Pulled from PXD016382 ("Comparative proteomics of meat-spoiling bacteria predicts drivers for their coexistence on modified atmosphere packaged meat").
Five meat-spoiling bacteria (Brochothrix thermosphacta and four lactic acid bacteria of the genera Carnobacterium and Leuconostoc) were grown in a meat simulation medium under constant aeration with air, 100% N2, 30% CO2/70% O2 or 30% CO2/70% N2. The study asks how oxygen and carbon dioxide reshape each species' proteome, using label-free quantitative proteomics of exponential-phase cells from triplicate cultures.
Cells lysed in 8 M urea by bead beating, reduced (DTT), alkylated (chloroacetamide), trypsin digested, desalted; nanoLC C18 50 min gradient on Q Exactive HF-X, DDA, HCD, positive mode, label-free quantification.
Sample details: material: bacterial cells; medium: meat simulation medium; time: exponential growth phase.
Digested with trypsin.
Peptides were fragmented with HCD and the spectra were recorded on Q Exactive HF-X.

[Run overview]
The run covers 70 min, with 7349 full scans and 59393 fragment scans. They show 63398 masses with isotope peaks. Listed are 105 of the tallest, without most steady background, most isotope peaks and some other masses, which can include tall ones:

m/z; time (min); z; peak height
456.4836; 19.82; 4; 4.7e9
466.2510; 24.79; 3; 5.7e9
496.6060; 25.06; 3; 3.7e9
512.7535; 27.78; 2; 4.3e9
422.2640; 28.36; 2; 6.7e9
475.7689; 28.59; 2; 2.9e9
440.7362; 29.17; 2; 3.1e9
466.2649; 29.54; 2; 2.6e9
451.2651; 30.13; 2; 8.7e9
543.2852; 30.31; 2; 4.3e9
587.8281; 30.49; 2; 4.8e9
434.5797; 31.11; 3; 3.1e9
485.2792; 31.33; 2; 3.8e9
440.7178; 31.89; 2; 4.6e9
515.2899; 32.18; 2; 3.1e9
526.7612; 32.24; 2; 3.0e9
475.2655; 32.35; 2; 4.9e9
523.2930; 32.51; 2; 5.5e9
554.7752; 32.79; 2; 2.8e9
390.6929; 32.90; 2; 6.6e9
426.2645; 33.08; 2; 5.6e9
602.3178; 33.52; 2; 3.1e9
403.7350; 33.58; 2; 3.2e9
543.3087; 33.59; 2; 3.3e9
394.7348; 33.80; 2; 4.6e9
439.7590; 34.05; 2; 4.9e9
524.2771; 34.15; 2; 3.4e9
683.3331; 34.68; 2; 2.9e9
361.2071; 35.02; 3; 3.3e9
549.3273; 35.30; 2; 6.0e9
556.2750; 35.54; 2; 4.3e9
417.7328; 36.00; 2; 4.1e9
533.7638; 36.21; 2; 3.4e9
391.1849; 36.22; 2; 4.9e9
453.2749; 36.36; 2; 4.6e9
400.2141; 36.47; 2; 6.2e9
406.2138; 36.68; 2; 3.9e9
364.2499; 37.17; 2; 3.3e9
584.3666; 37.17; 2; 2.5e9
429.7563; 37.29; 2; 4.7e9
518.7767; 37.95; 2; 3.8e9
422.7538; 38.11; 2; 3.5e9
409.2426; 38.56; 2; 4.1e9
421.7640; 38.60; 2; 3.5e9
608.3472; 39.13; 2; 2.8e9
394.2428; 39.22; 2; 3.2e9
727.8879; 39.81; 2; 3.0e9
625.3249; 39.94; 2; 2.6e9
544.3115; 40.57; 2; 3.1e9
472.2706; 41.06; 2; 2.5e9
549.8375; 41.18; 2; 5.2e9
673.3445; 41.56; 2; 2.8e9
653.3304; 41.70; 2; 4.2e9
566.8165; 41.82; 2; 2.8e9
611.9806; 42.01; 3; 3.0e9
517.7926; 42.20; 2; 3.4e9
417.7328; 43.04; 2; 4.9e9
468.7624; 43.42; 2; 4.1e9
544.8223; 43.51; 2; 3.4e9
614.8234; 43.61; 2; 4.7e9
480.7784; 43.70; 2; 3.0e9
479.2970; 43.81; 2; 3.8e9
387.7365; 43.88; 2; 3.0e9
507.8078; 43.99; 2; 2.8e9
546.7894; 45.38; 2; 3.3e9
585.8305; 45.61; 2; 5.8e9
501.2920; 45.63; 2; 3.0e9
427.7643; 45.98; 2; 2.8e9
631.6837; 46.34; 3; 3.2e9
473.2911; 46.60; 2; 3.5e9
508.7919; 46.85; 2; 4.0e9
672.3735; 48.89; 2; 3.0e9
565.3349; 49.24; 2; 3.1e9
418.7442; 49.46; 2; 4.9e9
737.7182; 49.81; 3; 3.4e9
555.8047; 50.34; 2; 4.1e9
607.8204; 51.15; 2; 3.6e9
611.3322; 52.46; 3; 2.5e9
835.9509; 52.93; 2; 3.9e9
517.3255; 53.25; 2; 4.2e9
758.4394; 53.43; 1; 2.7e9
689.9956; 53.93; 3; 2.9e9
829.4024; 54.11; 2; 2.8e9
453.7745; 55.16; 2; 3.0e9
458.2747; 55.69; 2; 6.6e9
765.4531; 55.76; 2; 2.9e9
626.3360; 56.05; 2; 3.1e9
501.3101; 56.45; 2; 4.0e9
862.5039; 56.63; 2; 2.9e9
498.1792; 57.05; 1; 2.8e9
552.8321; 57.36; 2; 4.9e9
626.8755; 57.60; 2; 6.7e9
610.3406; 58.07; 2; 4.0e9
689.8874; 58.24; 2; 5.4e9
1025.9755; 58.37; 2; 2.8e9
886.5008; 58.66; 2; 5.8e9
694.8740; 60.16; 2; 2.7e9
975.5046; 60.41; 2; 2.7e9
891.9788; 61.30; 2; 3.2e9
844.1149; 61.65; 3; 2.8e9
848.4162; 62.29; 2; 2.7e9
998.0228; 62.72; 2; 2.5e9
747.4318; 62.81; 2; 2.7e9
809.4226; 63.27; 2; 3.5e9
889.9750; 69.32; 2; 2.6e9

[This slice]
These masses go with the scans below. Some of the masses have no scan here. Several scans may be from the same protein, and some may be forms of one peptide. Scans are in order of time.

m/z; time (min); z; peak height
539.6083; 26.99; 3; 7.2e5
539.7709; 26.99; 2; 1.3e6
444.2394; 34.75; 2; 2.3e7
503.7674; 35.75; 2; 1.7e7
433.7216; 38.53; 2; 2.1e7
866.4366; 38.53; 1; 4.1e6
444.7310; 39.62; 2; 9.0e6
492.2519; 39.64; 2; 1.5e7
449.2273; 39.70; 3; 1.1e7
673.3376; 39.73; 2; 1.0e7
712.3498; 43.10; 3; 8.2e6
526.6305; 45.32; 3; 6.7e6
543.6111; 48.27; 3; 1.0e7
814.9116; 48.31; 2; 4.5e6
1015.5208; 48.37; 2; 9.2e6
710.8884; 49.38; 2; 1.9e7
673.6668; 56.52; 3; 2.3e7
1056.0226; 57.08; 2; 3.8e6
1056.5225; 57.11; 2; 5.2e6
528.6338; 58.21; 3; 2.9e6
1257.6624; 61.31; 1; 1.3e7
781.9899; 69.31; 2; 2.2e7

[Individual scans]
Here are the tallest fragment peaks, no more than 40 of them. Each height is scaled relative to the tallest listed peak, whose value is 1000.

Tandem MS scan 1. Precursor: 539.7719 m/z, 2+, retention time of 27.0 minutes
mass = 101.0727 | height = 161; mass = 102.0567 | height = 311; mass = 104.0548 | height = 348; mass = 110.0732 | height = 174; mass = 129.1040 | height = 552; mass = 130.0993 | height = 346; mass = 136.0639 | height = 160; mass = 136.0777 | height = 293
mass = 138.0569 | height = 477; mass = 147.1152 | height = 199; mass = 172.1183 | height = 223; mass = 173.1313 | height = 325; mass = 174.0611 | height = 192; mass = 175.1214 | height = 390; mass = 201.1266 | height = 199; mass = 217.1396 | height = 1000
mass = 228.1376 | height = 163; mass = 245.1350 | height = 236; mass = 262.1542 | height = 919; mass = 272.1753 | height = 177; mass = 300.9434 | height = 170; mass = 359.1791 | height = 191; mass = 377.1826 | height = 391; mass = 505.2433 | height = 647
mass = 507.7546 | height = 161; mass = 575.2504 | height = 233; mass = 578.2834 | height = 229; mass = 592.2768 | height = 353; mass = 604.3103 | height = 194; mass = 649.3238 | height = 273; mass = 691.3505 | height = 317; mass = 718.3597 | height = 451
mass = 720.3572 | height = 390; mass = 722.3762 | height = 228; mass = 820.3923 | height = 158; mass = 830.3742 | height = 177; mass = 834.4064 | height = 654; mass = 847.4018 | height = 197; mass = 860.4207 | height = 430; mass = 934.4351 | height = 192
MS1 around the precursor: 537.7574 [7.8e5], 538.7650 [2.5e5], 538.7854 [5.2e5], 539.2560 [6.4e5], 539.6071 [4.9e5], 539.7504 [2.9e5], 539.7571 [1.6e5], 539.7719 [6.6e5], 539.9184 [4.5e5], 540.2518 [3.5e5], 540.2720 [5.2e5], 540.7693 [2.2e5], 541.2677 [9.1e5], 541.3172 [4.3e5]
Rank 1: MLNAATDSQK (0.99)
Source protein: Uncharacterized ATPase (AAA family) associated with cysteine desulfurase (C122C_1531, A0ABM9V761)
Annotation:
  101.07 immonium Q
  104.05 immonium M
  129.10 y1-H2O
  147.12 y1
  217.14 a2
  245.14 b2
  359.18 b3
  578.28 y5
  649.32 y6
  720.36 y7
  834.41 y8

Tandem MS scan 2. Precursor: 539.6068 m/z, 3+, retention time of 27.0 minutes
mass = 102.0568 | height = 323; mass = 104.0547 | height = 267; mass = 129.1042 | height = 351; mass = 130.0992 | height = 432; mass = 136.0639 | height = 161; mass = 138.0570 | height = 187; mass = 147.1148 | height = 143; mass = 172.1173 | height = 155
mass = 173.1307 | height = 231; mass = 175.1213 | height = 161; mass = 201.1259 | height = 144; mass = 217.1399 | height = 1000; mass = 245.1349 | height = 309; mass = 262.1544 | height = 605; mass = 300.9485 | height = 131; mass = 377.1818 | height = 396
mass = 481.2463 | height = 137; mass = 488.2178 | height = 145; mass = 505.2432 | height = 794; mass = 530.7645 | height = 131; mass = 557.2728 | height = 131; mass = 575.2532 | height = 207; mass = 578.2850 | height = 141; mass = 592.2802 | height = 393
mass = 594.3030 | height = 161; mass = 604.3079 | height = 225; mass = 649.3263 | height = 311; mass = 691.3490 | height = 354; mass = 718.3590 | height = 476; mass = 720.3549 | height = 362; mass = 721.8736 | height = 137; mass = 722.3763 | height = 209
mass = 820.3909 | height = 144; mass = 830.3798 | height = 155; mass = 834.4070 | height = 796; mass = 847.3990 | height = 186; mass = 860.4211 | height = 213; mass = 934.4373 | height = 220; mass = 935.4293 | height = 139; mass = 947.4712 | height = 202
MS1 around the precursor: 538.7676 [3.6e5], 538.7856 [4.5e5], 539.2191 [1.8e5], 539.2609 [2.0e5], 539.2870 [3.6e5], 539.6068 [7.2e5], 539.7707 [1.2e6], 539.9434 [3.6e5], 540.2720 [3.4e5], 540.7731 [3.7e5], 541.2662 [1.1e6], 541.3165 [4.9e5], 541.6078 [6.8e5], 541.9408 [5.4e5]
Rank 1: YAFRMLNAATDSQK picked at isotope +1 (0.99)
Source protein: Uncharacterized ATPase (AAA family) associated with cysteine desulfurase (C122C_1531, A0ABM9V761)
Annotation:
  104.05 immonium M
  129.10 y1-H2O
  147.11 y1
  530.76 y10-H2O(2+)
  578.29 y5
  649.33 y6
  691.35 y12(2+)
  718.36 y13-NH3(2+)
  720.35 y7
  834.41 y8
  947.47 y9

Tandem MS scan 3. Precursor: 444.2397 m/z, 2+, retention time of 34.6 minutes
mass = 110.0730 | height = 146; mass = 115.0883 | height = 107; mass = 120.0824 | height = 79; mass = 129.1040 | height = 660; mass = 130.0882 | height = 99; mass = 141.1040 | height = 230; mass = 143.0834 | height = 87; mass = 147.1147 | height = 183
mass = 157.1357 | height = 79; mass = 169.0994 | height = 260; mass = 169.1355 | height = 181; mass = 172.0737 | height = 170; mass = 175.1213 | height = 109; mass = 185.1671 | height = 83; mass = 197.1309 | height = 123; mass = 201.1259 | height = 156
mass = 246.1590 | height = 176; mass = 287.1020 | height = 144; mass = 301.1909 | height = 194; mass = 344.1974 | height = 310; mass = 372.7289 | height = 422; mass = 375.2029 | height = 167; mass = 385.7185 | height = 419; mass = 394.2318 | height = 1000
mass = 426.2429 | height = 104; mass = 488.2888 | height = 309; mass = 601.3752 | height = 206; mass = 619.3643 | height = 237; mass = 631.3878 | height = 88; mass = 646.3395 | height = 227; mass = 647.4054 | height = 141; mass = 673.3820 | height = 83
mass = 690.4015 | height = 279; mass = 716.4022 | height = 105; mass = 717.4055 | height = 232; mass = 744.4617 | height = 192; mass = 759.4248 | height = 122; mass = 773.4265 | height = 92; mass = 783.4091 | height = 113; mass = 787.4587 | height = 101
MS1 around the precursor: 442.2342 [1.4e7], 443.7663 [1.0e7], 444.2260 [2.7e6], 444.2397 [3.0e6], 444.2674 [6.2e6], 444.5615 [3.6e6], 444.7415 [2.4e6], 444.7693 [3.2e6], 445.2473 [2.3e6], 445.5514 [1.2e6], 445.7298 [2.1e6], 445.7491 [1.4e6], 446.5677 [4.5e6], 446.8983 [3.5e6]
Rank 1: NGDILEAR (0.99)
Source protein: Class Ib ribonucleoside-diphosphate reductase assembly flavoprotein NrdI (C122C_0211, A0A9Q3SXQ7)
Annotation:
  172.07 b2
  175.12 y1
  246.16 y2
  287.10 b3
  301.19 y5(2+)
  375.20 y3
  488.29 y4
  601.38 y5
  716.40 y6
  773.43 y7

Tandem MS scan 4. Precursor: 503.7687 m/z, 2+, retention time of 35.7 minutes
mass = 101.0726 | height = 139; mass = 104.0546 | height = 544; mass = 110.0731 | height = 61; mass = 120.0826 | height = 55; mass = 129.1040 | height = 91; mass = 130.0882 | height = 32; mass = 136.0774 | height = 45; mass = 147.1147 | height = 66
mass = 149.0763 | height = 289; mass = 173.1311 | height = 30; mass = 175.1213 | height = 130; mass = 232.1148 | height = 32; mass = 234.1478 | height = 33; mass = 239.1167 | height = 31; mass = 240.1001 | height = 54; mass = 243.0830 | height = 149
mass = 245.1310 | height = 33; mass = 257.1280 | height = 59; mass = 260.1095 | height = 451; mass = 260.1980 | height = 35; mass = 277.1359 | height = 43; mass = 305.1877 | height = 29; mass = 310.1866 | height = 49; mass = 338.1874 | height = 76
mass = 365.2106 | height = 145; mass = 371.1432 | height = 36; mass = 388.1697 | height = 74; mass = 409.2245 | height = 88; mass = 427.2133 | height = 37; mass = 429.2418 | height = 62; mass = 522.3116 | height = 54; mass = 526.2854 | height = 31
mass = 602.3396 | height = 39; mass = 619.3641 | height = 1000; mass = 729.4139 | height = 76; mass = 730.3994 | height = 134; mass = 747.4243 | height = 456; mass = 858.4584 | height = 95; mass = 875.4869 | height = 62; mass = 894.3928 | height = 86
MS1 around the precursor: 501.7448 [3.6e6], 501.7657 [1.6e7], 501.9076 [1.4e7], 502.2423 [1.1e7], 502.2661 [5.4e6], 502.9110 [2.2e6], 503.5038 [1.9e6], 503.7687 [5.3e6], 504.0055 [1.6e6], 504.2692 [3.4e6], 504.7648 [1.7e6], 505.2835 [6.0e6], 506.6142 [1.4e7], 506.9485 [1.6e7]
Rank 1: MQQPLAYR (0.99)
Source protein: Uncharacterized ATPase (AAA family) associated with cysteine desulfurase (C122C_1531, A0ABM9V761)
Annotation:
  101.07 immonium Q
  104.05 immonium M
  136.08 immonium Y
  175.12 y1
  232.11 a2
  243.08 b2-NH3
  257.13 internal-QQ
  260.11 b2
  310.19 y5(2+)
  338.19 y2
  371.14 b3-NH3
  388.17 b3
  409.22 y3
  522.31 y4
  602.34 y5-NH3
  619.36 y5
  730.40 y6-NH3
  747.42 y6
  858.46 y7-NH3
  875.49 y7

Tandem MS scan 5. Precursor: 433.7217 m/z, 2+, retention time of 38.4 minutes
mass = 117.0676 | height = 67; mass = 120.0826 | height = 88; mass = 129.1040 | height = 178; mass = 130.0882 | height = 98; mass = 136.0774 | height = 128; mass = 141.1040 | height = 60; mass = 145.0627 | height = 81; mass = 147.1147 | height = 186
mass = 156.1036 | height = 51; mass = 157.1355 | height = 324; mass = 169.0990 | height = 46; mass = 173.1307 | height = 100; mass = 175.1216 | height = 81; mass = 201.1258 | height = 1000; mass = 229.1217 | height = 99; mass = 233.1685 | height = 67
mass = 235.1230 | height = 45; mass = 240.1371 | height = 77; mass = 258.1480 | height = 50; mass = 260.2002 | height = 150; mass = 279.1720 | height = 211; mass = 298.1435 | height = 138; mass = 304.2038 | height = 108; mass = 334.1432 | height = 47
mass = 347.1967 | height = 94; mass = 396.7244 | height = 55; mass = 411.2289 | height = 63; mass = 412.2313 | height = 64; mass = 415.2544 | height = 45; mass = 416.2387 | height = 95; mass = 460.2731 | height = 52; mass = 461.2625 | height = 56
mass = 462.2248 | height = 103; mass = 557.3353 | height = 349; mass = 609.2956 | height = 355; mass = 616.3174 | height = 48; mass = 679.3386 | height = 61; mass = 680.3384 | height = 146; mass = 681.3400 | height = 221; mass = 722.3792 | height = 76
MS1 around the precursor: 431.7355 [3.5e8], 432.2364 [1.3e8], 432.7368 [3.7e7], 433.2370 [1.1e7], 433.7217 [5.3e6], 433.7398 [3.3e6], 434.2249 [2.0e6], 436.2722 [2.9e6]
Rank 1: GSIFDAEK (0.99)
Source protein: Class Ib ribonucleoside-diphosphate reductase assembly flavoprotein NrdI (C122C_0211, A0A9Q3SXQ7)
Annotation:
  117.07 a2
  120.08 immonium F
  129.10 y1-H2O
  130.09 y1-NH3
  145.06 b2
  147.11 y1
  240.14 b3-H2O
  258.15 b3
  334.14 internal-FDA
  347.20 y3
  462.22 y4
  609.30 y5
  722.38 y6

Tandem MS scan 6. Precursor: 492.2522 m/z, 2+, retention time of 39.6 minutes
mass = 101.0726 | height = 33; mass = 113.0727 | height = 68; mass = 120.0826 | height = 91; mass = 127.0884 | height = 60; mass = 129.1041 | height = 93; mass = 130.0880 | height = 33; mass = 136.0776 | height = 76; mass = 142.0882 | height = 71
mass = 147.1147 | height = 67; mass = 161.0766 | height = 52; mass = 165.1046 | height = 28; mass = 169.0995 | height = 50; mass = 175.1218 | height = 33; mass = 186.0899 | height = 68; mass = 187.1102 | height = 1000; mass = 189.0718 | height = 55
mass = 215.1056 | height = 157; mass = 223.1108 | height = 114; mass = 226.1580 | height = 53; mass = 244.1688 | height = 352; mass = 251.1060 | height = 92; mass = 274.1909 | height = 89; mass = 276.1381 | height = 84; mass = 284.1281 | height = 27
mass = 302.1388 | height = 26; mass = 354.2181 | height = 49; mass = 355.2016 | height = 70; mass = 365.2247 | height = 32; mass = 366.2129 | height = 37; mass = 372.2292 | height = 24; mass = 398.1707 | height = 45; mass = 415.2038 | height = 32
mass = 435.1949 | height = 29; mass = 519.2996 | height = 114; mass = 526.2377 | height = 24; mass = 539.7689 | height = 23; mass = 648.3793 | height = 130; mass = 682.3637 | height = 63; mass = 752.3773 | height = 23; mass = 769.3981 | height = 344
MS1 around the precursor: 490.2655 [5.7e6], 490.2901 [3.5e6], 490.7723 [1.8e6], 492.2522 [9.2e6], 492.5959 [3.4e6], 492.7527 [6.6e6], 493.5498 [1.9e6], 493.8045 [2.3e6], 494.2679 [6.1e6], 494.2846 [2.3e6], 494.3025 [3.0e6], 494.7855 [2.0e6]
Rank 1: DVSYFQPK (0.99)
Source protein: Uncharacterized ATPase (AAA family) associated with cysteine desulfurase (C122C_1531, A0ABM9V761)
Annotation:
  101.07 immonium Q
  120.08 immonium F
  129.10 y1-H2O
  130.09 y1-NH3
  136.08 immonium Y
  147.11 y1
  187.11 a2
  215.11 b2
  223.11 internal-SY-CO
  226.16 y2-H2O
  244.17 y2
  251.11 internal-SY
  276.14 internal-FQ
  284.13 b3-H2O
  302.14 b3
  354.22 y3-H2O
  355.20 y3-NH3
  372.23 y3
  519.30 y4
  526.24 internal-SYFQ
  682.36 y5
  752.38 y6-NH3
  769.40 y6

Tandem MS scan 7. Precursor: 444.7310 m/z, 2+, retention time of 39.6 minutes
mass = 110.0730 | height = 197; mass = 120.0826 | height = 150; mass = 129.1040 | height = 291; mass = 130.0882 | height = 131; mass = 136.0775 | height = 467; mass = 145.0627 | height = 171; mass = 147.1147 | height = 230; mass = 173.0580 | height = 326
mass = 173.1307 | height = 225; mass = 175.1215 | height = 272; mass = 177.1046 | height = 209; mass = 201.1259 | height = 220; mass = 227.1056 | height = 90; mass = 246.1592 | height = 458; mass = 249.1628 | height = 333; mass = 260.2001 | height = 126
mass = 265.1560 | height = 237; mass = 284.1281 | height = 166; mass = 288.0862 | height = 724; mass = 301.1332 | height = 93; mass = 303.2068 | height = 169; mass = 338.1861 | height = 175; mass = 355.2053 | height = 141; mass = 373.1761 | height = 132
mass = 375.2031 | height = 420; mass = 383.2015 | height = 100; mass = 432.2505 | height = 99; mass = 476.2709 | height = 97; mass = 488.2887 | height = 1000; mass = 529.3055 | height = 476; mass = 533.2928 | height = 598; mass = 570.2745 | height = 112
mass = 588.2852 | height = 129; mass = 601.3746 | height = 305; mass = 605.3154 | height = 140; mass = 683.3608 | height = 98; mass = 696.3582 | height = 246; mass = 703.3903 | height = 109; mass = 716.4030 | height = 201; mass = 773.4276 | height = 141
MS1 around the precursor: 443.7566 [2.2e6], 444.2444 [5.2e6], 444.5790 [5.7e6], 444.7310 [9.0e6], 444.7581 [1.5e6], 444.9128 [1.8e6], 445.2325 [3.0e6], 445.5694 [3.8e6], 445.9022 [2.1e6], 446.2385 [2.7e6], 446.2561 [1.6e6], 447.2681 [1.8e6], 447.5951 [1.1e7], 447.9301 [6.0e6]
Relative to scan 3, this peptide measures about 0.98 Da heavier. Shared peaks include scan 3's y1, y2, y3, y4, y5, y6 and y7. Moved by the same mass: scan 3's b2 to 173.06, b3 to 288.09.
Rank 1: N(deam)GDILEAR (0.99)
Source protein: Class Ib ribonucleoside-diphosphate reductase assembly flavoprotein NrdI (C122C_0211, A0A9Q3SXQ7)
Annotation:
  145.06 a2
  173.06 b2
  175.12 y1
  246.16 y2
  288.09 b3
  375.20 y3
  488.29 y4
  601.37 y5
  716.40 y6
  773.43 y7

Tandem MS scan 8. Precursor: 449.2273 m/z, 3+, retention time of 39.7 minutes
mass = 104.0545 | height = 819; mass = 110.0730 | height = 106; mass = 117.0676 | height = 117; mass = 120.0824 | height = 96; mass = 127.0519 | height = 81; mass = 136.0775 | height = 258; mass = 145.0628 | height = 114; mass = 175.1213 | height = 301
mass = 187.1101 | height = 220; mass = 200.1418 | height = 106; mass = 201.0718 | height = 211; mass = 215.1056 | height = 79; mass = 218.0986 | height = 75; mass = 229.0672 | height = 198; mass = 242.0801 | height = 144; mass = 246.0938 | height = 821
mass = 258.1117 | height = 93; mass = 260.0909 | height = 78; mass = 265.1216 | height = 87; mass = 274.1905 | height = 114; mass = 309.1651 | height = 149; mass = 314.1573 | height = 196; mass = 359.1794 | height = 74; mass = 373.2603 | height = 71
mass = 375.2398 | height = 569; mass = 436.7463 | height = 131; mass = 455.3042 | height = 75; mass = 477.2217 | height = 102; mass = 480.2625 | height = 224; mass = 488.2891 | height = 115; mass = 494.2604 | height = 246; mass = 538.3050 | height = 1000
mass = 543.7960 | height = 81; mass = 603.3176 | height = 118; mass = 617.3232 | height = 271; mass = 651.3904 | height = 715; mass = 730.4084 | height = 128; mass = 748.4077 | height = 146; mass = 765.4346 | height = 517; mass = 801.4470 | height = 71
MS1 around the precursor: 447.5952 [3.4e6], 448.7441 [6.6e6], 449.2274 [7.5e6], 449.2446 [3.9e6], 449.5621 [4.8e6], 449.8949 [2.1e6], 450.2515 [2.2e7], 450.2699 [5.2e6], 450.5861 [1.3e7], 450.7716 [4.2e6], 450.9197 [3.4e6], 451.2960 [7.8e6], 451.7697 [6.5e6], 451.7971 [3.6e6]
Rank 1: GSDVDAALHYAAR (0.99)
Source protein: Uncharacterized ATPase (AAA family) associated with cysteine desulfurase (C122C_1531, A0ABM9V761)
Annotation:
  110.07 immonium H
  117.07 a2
  127.05 b2-H2O
  136.08 immonium Y
  145.06 b2
  175.12 y1
  242.08 b3-H2O
  258.11 internal-DAA
  260.09 b3
  309.17 y5(2+)
  436.75 y8(2+)
  480.26 y4
  494.26 y9(2+)
  543.80 y10(2+)
  617.32 y5
  730.41 y6
  801.45 y7
Likely also present: MNIYTVR, 2+, precursor 448.74. Ions: b2 246.09, y2 274.19, b3 359.18, y3 375.24, y4 538.31, y5 651.39, y6 765.43

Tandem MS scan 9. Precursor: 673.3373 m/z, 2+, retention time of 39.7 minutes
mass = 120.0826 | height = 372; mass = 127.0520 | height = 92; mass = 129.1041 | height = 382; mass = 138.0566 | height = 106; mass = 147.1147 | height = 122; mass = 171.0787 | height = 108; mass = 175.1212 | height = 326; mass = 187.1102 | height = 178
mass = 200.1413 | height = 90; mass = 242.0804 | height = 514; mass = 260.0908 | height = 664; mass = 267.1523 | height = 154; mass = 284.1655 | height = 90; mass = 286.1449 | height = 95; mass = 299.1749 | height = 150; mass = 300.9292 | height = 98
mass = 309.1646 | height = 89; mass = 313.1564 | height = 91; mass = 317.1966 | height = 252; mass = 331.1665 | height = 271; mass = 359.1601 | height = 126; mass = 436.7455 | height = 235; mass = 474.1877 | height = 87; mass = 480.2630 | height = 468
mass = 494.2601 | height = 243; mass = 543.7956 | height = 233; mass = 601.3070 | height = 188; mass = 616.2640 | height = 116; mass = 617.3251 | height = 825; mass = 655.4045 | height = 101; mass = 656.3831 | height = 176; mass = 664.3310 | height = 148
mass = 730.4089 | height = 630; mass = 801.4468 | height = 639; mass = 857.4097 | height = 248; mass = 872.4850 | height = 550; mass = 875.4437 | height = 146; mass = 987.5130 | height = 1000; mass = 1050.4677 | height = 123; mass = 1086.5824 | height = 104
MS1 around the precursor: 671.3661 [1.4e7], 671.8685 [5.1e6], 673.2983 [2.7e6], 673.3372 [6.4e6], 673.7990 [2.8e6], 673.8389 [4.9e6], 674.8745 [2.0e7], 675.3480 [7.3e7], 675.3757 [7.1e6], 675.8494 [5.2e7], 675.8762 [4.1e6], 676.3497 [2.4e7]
Same neutral mass as scan 8, at another charge and at about the same time. The peaks in common include scan 8's y1, y4, y5, y6, y7, y8(2+), y9(2+) and y10(2+).
Rank 1: GSDVDAALHYAAR (0.99)
Source protein: Uncharacterized ATPase (AAA family) associated with cysteine desulfurase (C122C_1531, A0ABM9V761)
Annotation:
  127.05 b2-H2O
  175.12 y1
  242.08 b3-H2O
  260.09 b3
  286.14 internal-VDA
  317.20 y3
  331.17 a4
  359.16 b4
  436.75 y8(2+)
  474.19 b5
  480.26 y4
  494.26 y9(2+)
  543.80 y10(2+)
  601.31 y11(2+)
  616.26 b7
  617.33 y5
  664.33 prec-H2O(2+)
  730.41 y6
  801.45 y7
  872.49 y8
  987.51 y9
  1086.58 y10

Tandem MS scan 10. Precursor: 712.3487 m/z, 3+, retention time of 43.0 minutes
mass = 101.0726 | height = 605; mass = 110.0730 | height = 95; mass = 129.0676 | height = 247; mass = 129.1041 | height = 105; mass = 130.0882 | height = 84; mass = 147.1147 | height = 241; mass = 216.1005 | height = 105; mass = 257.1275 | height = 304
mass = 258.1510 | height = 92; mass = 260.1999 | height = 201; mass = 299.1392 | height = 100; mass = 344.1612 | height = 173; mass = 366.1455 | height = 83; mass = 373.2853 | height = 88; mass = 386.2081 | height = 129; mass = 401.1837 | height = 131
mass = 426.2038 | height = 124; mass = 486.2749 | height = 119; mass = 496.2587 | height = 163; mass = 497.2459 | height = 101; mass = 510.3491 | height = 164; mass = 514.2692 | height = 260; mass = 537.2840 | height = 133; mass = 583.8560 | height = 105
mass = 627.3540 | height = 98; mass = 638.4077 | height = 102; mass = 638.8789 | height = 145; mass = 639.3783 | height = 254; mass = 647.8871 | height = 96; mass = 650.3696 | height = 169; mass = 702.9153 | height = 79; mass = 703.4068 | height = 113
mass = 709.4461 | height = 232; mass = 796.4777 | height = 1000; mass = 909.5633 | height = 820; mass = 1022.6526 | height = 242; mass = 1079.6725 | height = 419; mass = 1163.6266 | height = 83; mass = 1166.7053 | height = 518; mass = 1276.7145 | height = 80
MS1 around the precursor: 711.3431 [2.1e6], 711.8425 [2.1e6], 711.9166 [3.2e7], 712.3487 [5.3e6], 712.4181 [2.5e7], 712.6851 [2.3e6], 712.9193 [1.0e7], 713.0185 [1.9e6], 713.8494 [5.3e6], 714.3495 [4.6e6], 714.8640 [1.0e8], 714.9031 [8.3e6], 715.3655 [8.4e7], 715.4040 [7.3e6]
Rank 1: AMSADKDGDAHYDVISALQK (0.60)
Source protein: Uncharacterized ATPase (AAA family) associated with cysteine desulfurase (C122C_1531, A0ABM9V761), if the peptide is right
Annotation:
  110.07 immonium H
  130.09 y1-NH3
  147.11 y1

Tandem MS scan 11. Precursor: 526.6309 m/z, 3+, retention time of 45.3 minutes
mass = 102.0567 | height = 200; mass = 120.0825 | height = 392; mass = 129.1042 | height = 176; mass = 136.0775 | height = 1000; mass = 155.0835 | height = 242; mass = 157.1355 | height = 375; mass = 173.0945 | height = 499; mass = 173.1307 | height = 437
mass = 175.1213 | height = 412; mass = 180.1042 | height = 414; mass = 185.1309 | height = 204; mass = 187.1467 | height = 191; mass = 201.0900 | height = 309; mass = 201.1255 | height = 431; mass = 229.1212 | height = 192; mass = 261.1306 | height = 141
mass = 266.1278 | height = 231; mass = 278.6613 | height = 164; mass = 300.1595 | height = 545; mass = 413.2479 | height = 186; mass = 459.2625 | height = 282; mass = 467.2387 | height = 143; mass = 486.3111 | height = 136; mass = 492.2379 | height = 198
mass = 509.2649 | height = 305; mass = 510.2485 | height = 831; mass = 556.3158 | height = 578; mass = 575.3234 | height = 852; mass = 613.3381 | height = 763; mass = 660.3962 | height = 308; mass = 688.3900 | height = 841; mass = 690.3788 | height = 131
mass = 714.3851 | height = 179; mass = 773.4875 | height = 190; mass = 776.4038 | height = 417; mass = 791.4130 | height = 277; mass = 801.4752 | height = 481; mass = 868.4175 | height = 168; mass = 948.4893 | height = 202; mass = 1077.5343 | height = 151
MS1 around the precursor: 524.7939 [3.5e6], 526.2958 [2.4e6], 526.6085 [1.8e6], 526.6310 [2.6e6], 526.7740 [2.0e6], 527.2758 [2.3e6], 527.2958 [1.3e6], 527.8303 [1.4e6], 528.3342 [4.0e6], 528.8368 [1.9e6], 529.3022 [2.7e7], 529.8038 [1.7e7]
Rank 1: RLSSMILYGPPGTGK picked at isotope +1 (0.90)
Source protein: Uncharacterized ATPase (AAA family) associated with cysteine desulfurase (C122C_1531, A0ABM9V761)
Annotation:
  129.10 y1-H2O
  136.08 immonium Y
  173.09 y4-NH3(2+)
  278.66 y6(2+)
  459.26 y5
  556.32 y6
  613.34 y7
  660.40 a6
  688.39 b6
  776.40 y8
  801.48 b7

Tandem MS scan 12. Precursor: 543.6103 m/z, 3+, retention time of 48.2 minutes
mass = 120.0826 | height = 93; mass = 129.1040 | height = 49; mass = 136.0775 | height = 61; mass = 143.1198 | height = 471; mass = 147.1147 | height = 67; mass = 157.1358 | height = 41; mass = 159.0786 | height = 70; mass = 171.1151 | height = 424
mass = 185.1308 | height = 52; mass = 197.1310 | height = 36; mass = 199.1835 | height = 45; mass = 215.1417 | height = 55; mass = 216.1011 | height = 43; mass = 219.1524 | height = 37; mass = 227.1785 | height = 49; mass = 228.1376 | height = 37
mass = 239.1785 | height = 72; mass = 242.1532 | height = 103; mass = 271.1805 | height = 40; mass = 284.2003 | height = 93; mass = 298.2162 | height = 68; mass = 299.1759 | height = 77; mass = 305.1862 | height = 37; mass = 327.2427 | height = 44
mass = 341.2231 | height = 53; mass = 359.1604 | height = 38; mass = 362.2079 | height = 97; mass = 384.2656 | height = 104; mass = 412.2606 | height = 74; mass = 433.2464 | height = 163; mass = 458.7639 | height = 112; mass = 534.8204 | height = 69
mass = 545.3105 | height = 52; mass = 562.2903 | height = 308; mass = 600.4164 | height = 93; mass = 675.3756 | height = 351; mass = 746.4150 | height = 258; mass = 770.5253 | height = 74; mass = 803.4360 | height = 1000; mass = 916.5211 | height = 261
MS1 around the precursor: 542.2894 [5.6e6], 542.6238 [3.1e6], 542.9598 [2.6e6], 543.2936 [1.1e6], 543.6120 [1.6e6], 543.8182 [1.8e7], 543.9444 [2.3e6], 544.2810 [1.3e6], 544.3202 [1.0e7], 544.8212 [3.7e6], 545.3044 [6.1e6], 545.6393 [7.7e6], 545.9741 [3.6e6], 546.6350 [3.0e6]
Rank 1: IEQSFYDVYHSLK (0.60)
Source protein: Uncharacterized ATPase (AAA family) associated with cysteine desulfurase (C122C_1531, A0ABM9V761), if the peptide is right
Annotation:
  120.08 immonium F
  129.10 y1-H2O
  136.08 immonium Y
  147.11 y1
  215.14 a2
  746.42 y6

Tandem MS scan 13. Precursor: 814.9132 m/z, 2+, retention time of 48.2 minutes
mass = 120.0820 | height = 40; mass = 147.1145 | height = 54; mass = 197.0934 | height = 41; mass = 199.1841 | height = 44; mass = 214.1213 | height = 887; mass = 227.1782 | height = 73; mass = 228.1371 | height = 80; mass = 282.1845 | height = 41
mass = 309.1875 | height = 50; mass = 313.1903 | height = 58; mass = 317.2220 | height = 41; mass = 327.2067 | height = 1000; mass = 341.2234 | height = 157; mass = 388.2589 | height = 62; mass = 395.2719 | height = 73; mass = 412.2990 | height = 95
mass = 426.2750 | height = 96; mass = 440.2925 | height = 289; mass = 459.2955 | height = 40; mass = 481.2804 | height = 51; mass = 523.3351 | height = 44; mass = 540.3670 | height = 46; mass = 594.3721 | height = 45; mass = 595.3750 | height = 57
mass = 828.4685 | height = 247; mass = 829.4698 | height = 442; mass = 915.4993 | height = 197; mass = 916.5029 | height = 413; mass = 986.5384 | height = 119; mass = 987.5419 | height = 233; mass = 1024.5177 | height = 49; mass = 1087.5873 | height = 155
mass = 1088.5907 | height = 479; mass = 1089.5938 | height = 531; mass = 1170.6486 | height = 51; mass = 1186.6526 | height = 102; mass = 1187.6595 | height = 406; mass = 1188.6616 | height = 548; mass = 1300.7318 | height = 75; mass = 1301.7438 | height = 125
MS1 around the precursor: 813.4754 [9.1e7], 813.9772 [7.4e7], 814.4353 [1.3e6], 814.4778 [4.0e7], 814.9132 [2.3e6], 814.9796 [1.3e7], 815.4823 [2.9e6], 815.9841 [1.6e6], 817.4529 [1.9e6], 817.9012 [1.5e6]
Rank 1: IEQSFYDVYHSLK (0.60)
Source protein: Uncharacterized ATPase (AAA family) associated with cysteine desulfurase (C122C_1531, A0ABM9V761), if the peptide is right
Annotation:
  120.08 immonium F
  147.11 y1
  1024.52 y8

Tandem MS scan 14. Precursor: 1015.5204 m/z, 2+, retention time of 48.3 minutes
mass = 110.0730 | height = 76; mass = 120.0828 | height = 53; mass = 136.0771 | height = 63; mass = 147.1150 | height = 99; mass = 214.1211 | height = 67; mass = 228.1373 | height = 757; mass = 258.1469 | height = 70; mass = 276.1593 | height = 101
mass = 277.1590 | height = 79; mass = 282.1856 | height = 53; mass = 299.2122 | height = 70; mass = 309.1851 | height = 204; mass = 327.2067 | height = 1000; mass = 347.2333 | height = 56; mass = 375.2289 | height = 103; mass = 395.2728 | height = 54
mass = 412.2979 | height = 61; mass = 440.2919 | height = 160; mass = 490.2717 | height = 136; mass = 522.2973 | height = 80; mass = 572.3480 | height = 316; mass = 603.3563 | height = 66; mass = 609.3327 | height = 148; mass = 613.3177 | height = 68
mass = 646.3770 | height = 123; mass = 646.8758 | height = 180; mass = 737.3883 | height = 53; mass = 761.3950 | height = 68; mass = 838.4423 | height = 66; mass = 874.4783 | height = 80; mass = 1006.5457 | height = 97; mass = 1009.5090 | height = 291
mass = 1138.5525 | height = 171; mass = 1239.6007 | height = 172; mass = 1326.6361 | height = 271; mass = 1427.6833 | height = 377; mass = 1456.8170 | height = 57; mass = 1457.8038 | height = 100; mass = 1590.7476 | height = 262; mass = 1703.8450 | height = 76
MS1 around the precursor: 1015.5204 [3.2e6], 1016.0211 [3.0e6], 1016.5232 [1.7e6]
Rank 1: INVLYTSTEGNTQSFVEK (0.99)
Source protein: Class Ib ribonucleoside-diphosphate reductase assembly flavoprotein NrdI (C122C_0211, A0A9Q3SXQ7)
Annotation:
  120.08 immonium F
  136.08 immonium Y
  147.12 y1
  214.12 internal-NV
  228.14 b2
  258.15 y2-H2O
  276.16 y2
  277.16 internal-LY
  299.21 a3
  327.21 b3
  375.23 y3
  412.30 a4
  440.29 b4
  490.27 internal-NVLY
  522.30 y4
  603.36 b5
  609.33 y5
  737.39 y6
  838.44 y7
  874.48 b8-H2O
  1009.51 y9
  1138.55 y10
  1239.60 y11
  1326.64 y12
  1427.68 y13
  1590.75 y14
  1703.85 y15

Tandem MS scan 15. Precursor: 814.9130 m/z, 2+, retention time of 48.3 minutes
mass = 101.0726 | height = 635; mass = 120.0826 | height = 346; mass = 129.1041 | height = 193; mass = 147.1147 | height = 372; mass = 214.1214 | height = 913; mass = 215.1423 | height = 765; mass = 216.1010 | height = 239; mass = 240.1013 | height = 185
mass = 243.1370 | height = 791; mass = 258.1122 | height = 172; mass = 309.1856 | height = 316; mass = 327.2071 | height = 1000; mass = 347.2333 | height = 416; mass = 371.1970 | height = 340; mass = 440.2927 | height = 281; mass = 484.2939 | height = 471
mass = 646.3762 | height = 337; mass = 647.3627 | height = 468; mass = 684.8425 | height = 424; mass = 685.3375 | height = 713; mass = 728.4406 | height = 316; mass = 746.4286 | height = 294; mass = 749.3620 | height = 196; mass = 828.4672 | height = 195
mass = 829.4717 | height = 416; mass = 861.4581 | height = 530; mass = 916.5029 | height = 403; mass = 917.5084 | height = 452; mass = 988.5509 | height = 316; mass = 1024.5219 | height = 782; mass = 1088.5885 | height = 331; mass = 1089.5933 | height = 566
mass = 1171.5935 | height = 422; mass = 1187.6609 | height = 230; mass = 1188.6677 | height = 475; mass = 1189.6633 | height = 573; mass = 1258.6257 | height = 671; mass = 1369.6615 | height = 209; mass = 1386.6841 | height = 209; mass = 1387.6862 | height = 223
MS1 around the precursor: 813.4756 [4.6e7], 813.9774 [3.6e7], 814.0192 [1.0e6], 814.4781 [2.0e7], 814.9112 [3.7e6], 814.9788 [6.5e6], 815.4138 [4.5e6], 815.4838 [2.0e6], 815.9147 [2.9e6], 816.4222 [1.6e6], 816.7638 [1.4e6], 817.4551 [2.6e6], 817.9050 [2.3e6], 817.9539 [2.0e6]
Rank 1: IEQSFYDVYHSLK (0.99)
Source protein: Uncharacterized ATPase (AAA family) associated with cysteine desulfurase (C122C_1531, A0ABM9V761)
Annotation:
  101.07 immonium Q
  120.08 immonium F
  129.10 y1-H2O
  147.11 y1
  215.14 a2
  216.10 internal-QS
  240.10 internal-EQ-H2O
  243.14 b2
  258.11 internal-EQ
  347.23 y3
  371.20 b3
  484.29 y4
  647.36 y5
  684.84 y11-H2O(2+)
  685.34 y11-NH3(2+)
  746.43 y6
  749.36 y12-H2O(2+)
  861.46 y7
  1024.52 y8
  1171.59 y9
  1258.63 y10
  1369.66 y11-NH3
  1386.68 y11
  1387.69 y11 iso1

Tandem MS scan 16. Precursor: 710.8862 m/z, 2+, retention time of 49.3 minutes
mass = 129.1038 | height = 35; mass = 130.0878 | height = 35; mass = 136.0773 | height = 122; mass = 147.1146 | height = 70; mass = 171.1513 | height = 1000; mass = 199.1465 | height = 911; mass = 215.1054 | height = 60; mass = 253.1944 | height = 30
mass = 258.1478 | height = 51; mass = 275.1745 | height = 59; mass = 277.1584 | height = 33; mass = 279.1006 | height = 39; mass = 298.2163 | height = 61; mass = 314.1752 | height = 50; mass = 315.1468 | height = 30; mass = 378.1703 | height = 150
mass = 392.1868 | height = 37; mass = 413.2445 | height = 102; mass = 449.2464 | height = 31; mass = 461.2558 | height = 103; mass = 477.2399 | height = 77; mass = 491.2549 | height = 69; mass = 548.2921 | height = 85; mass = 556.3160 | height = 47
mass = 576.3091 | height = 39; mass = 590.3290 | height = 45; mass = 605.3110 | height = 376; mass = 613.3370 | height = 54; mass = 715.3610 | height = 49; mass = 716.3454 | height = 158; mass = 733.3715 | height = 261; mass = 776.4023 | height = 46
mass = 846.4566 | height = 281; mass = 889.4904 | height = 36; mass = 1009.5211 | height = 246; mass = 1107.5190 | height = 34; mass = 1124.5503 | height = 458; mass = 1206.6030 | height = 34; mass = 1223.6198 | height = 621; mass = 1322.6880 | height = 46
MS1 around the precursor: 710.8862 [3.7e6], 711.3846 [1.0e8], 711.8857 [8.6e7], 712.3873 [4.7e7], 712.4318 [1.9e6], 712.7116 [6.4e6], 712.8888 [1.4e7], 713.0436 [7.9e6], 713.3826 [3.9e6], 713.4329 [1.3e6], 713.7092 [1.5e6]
Rank 1: LSSMILYGPPGTGK (0.90)
Source protein: Uncharacterized ATPase (AAA family) associated with cysteine desulfurase (C122C_1531, A0ABM9V761)
Annotation:
  129.10 y1-H2O
  130.09 y1-NH3
  136.08 immonium Y
  147.11 y1
  556.32 y6
  613.34 y7
  776.40 y8
  889.49 y9
Likely also present: VVVDYLQGSWQK, 2+, precursor 711.39. Ions: b2 199.15, y2 275.17, b3 298.22, b4 413.24, y3 461.26, y4 548.29, b5 576.31, y5 605.31, y6 733.37, y7 846.46, y8 1009.52, y9 1124.55, y10 1223.62, y11 1322.69

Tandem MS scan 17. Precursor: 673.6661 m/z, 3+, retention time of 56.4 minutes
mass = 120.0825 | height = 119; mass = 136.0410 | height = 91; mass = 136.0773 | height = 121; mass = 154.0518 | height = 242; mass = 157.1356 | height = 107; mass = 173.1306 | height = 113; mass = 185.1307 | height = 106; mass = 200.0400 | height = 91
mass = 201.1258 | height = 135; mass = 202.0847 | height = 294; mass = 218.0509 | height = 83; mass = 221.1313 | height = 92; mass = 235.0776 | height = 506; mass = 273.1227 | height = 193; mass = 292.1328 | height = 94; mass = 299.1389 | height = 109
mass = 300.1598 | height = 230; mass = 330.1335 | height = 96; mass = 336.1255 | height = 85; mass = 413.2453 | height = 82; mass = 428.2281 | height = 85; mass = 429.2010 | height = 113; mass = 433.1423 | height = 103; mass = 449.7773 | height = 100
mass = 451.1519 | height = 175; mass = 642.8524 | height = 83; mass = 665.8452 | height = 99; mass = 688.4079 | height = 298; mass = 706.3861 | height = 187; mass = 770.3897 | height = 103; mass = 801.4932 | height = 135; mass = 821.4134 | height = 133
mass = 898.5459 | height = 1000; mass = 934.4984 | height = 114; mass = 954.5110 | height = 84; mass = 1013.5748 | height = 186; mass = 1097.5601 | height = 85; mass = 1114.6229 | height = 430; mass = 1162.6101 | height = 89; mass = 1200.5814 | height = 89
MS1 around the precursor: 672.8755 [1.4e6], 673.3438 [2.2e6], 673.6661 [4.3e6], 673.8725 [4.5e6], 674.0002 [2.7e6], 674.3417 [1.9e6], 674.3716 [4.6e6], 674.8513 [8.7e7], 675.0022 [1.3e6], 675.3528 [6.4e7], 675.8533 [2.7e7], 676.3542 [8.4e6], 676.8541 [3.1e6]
Rank 1: SNAAYQALDMAINDIHSGK (0.90)
Source protein: Uncharacterized ATPase (AAA family) associated with cysteine desulfurase (C122C_1531, A0ABM9V761)
Annotation:
  136.08 immonium Y
  202.08 b2
  273.12 b3
  428.23 y4
  770.39 y7
  954.51 y9
  1200.58 y11
Likely also present: IADLIDPEVFSK, 2+, precursor 673.87. Ions: b2 185.13, b3 300.16, b4 413.25, y6 706.39, y7 821.41, y8 934.50, y10 1162.61

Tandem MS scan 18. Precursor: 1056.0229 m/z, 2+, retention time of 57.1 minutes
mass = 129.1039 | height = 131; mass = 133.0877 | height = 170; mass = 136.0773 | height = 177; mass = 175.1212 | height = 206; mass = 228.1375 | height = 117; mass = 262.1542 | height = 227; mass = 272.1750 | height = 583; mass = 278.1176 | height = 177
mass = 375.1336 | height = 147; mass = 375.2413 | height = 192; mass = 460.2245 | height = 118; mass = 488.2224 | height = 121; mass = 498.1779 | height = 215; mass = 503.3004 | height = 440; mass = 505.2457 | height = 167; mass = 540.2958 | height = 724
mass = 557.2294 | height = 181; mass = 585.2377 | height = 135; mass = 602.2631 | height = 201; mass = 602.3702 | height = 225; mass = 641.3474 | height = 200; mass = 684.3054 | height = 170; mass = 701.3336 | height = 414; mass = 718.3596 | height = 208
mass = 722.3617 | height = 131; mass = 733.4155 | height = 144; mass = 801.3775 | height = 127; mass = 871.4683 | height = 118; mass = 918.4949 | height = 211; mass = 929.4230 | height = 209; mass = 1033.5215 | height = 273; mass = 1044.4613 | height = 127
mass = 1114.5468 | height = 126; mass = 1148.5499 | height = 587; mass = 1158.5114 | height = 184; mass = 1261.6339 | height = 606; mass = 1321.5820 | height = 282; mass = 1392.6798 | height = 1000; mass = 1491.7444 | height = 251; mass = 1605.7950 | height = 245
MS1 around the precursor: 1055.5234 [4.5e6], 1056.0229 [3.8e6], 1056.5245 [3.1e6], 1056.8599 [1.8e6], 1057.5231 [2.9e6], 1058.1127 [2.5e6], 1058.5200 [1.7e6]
Rank 1: GLGNYNVMLDDNAMVQLSR picked at isotope +1 (0.99)
Source protein: Uncharacterized ATPase (AAA family) associated with cysteine desulfurase (C122C_1531, A0ABM9V761)
Annotation:
  136.08 immonium Y
  175.12 y1
  228.14 b3
  262.15 y2
  278.12 internal-NY
  375.24 y3
  488.22 b5-NH3
  503.30 y4
  505.25 b5
  602.26 b6-NH3
  602.37 y5
  701.33 b7-NH3
  718.36 b7
  733.42 y6
  918.49 y8
  1033.52 y9
  1148.55 y10
  1261.63 y11
  1392.68 y12
  1491.74 y13
  1605.80 y14

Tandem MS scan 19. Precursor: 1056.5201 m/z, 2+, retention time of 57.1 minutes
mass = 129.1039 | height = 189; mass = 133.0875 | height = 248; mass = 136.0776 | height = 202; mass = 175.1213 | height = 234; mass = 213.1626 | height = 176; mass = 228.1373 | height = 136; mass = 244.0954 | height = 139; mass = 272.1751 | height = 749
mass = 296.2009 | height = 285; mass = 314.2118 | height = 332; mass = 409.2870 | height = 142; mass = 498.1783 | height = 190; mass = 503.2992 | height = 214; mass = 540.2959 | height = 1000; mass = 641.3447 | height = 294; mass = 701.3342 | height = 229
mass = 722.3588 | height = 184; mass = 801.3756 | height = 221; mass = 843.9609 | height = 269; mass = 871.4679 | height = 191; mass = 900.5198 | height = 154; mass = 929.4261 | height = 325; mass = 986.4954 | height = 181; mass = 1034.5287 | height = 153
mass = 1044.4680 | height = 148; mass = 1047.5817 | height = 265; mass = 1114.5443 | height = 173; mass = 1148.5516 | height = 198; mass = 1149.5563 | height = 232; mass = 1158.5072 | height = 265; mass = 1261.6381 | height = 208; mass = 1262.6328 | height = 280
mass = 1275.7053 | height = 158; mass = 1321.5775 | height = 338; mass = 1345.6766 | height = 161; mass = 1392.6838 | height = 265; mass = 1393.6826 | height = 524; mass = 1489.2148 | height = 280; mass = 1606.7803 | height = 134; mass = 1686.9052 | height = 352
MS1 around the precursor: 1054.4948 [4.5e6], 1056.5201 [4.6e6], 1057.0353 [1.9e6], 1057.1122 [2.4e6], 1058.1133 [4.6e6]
Rank 1: GLGNYN(deam)VMLDDNAMVQLSR picked at isotope +1 (0.75); alternatively GLGNYNVMLDDNAMVQLSR picked at isotope +2 (0.15)
Either deamidation, or the instrument picked a heavier isotope.
Source protein: Uncharacterized ATPase (AAA family) associated with cysteine desulfurase (C122C_1531, A0ABM9V761)
Annotation (best match):
  136.08 immonium Y
  175.12 y1
  228.14 b3
  503.30 y4
  701.33 b7-H2O
  1148.55 y10
  1149.56 y10 iso1
  1261.64 y11
  1262.63 y11 iso1
  1392.68 y12
  1393.68 y12 iso1
  1606.78 y14

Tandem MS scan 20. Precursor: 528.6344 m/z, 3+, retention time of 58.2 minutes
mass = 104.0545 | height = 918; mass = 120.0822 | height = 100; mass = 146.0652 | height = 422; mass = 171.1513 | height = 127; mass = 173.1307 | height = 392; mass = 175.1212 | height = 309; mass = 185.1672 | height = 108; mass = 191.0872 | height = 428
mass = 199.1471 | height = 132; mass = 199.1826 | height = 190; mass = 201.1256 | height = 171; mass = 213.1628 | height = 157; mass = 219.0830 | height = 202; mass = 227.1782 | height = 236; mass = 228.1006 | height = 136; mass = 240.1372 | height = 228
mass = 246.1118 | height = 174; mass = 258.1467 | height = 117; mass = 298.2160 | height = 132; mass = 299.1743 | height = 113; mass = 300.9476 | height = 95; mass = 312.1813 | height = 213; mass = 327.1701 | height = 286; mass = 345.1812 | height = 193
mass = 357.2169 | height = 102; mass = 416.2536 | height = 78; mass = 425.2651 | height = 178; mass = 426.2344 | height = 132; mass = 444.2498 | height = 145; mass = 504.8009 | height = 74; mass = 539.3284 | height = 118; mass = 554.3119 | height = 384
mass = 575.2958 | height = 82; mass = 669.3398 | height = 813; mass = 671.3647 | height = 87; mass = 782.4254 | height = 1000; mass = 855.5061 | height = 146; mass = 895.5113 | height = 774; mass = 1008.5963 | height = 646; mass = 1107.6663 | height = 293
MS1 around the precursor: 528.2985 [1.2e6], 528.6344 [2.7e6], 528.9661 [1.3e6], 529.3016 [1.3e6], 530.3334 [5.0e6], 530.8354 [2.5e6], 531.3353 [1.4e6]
Rank 1: MSGTVVLLLDEIHR picked at isotope +1 (0.99)
Source protein: Uncharacterized ATPase (AAA family) associated with cysteine desulfurase (C122C_1531, A0ABM9V761)
Annotation:
  104.05 immonium M
  171.15 internal-VV-CO
  173.13 internal-TV-CO
  175.12 y1
  185.17 internal-VL-CO
  191.09 a2
  199.15 internal-VV
  199.18 internal-LL-CO
  201.13 internal-TV
  213.16 internal-VL
  219.08 b2
  227.18 internal-LL
  228.10 internal-SGT-H2O
  240.14 internal-GTV-H2O
  246.11 internal-SGT
  258.15 internal-GTV
  312.18 y2
  345.18 internal-SGTV
  357.22 internal-GTVV
  425.27 y3
  504.80 y8(2+)
  554.31 y4
  575.30 b6
  669.34 y5
  782.43 y6
  895.51 y7
  1008.60 y8
  1107.67 y9

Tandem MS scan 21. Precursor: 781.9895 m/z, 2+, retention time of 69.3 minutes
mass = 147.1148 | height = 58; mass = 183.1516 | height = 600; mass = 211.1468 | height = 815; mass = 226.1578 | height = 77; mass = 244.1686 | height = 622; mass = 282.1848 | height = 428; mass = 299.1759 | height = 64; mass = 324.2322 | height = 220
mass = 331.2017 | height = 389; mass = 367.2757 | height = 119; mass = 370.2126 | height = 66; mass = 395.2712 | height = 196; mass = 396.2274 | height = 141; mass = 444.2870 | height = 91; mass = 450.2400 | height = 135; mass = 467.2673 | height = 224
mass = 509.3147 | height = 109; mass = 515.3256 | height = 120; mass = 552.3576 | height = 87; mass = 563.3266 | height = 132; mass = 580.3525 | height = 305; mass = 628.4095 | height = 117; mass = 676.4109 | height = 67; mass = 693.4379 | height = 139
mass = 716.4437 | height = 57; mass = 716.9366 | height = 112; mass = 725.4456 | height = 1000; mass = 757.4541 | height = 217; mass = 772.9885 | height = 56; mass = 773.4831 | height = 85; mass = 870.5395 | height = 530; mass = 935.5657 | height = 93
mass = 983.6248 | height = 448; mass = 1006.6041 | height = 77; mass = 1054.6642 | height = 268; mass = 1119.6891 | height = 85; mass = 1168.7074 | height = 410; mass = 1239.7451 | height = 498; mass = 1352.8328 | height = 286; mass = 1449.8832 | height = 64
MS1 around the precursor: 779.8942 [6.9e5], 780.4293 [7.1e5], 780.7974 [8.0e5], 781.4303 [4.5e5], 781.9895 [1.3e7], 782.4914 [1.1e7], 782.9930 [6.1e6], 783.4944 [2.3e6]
Rank 1: IPLANAIIELALSPK (0.99)
Source protein: Uncharacterized ATPase (AAA family) associated with cysteine desulfurase (C122C_1531, A0ABM9V761)
Annotation:
  147.11 y1
  183.15 a2
  211.15 b2
  226.16 y2-H2O
  244.17 y2
  282.18 internal-PLA
  299.18 internal-LAN
  324.23 b3
  331.20 y3
  367.28 a4
  370.21 internal-LANA
  395.27 b4
  396.23 internal-PLAN
  444.29 y4
  467.27 internal-PLANA
  509.31 b5
  515.33 y5
  552.36 a6
  563.33 b6-NH3
  580.35 b6
  628.41 y6
  676.41 b7-NH3
  693.44 b7
  716.44 y14-H2O(2+)
  716.94 y14-NH3(2+)
  725.45 y14(2+)
  757.45 y7
  772.99 prec-H2O(2+)
  773.48 prec-NH3(2+)
  870.54 y8
  935.57 b9
  983.62 y9
  1054.66 y10
  1119.69 b11
  1168.71 y11
  1239.75 y12
  1352.83 y13
  1449.88 y14

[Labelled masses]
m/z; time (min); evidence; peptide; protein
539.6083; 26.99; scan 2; YAFRMLNAATDSQK picked at isotope +1; Uncharacterized ATPase (AAA family) associated with cysteine desulfurase (A0ABM9V761)
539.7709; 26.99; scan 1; MLNAATDSQK; Uncharacterized ATPase (AAA family) associated with cysteine desulfurase (A0ABM9V761)
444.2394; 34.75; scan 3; NGDILEAR; Class Ib ribonucleoside-diphosphate reductase assembly flavoprotein NrdI (A0A9Q3SXQ7)
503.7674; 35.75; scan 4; MQQPLAYR; Uncharacterized ATPase (AAA family) associated with cysteine desulfurase (A0ABM9V761)
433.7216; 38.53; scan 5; GSIFDAEK; Class Ib ribonucleoside-diphosphate reductase assembly flavoprotein NrdI (A0A9Q3SXQ7)
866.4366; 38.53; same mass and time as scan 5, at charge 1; GSIFDAEK; Class Ib ribonucleoside-diphosphate reductase assembly flavoprotein NrdI (A0A9Q3SXQ7)
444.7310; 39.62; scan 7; N(deam)GDILEAR; Class Ib ribonucleoside-diphosphate reductase assembly flavoprotein NrdI (A0A9Q3SXQ7)
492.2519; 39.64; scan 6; DVSYFQPK; Uncharacterized ATPase (AAA family) associated with cysteine desulfurase (A0ABM9V761)
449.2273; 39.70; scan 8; GSDVDAALHYAAR; Uncharacterized ATPase (AAA family) associated with cysteine desulfurase (A0ABM9V761)
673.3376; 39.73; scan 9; GSDVDAALHYAAR; Uncharacterized ATPase (AAA family) associated with cysteine desulfurase (A0ABM9V761)
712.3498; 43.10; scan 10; AMSADKDGDAHYDVISALQK (uncertain); Uncharacterized ATPase (AAA family) associated with cysteine desulfurase (A0ABM9V761), if the peptide is right
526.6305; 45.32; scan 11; RLSSMILYGPPGTGK picked at isotope +1; Uncharacterized ATPase (AAA family) associated with cysteine desulfurase (A0ABM9V761)
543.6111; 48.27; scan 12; IEQSFYDVYHSLK (uncertain); Uncharacterized ATPase (AAA family) associated with cysteine desulfurase (A0ABM9V761), if the peptide is right
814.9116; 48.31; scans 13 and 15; IEQSFYDVYHSLK; Uncharacterized ATPase (AAA family) associated with cysteine desulfurase (A0ABM9V761)
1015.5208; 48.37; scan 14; INVLYTSTEGNTQSFVEK; Class Ib ribonucleoside-diphosphate reductase assembly flavoprotein NrdI (A0A9Q3SXQ7)
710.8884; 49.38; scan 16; LSSMILYGPPGTGK; Uncharacterized ATPase (AAA family) associated with cysteine desulfurase (A0ABM9V761)
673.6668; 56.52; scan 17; SNAAYQALDMAINDIHSGK; Uncharacterized ATPase (AAA family) associated with cysteine desulfurase (A0ABM9V761)
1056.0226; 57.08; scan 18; GLGNYNVMLDDNAMVQLSR picked at isotope +1; Uncharacterized ATPase (AAA family) associated with cysteine desulfurase (A0ABM9V761)
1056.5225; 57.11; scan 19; GLGNYN(deam)VMLDDNAMVQLSR picked at isotope +1 (uncertain); Uncharacterized ATPase (AAA family) associated with cysteine desulfurase (A0ABM9V761)
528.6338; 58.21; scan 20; MSGTVVLLLDEIHR picked at isotope +1; Uncharacterized ATPase (AAA family) associated with cysteine desulfurase (A0ABM9V761)
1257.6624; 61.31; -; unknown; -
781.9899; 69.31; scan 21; IPLANAIIELALSPK; Uncharacterized ATPase (AAA family) associated with cysteine desulfurase (A0ABM9V761)

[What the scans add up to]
- Scans 1, 2, 4, 6, 8, 9, 11, 15, 16, 17, 18, 19, 20 and 21: 12 peptides of Uncharacterized ATPase (AAA family) associated with cysteine desulfurase (C122C_1531, A0ABM9V761). These scans cover residues 1-8, 38-52, 65-78, 89-102, 169-187, 254-266, 316-349, 396-403 and 408-420 of its 428 residues. Scans 10, 12 and 13 may belong here too.
- Scans 3, 5, 7 and 14: 3 peptides of Class Ib ribonucleoside-diphosphate reductase assembly flavoprotein NrdI (C122C_0211, A0A9Q3SXQ7). These scans cover residues 4-21, 29-36 and 128-135 of its 146 residues.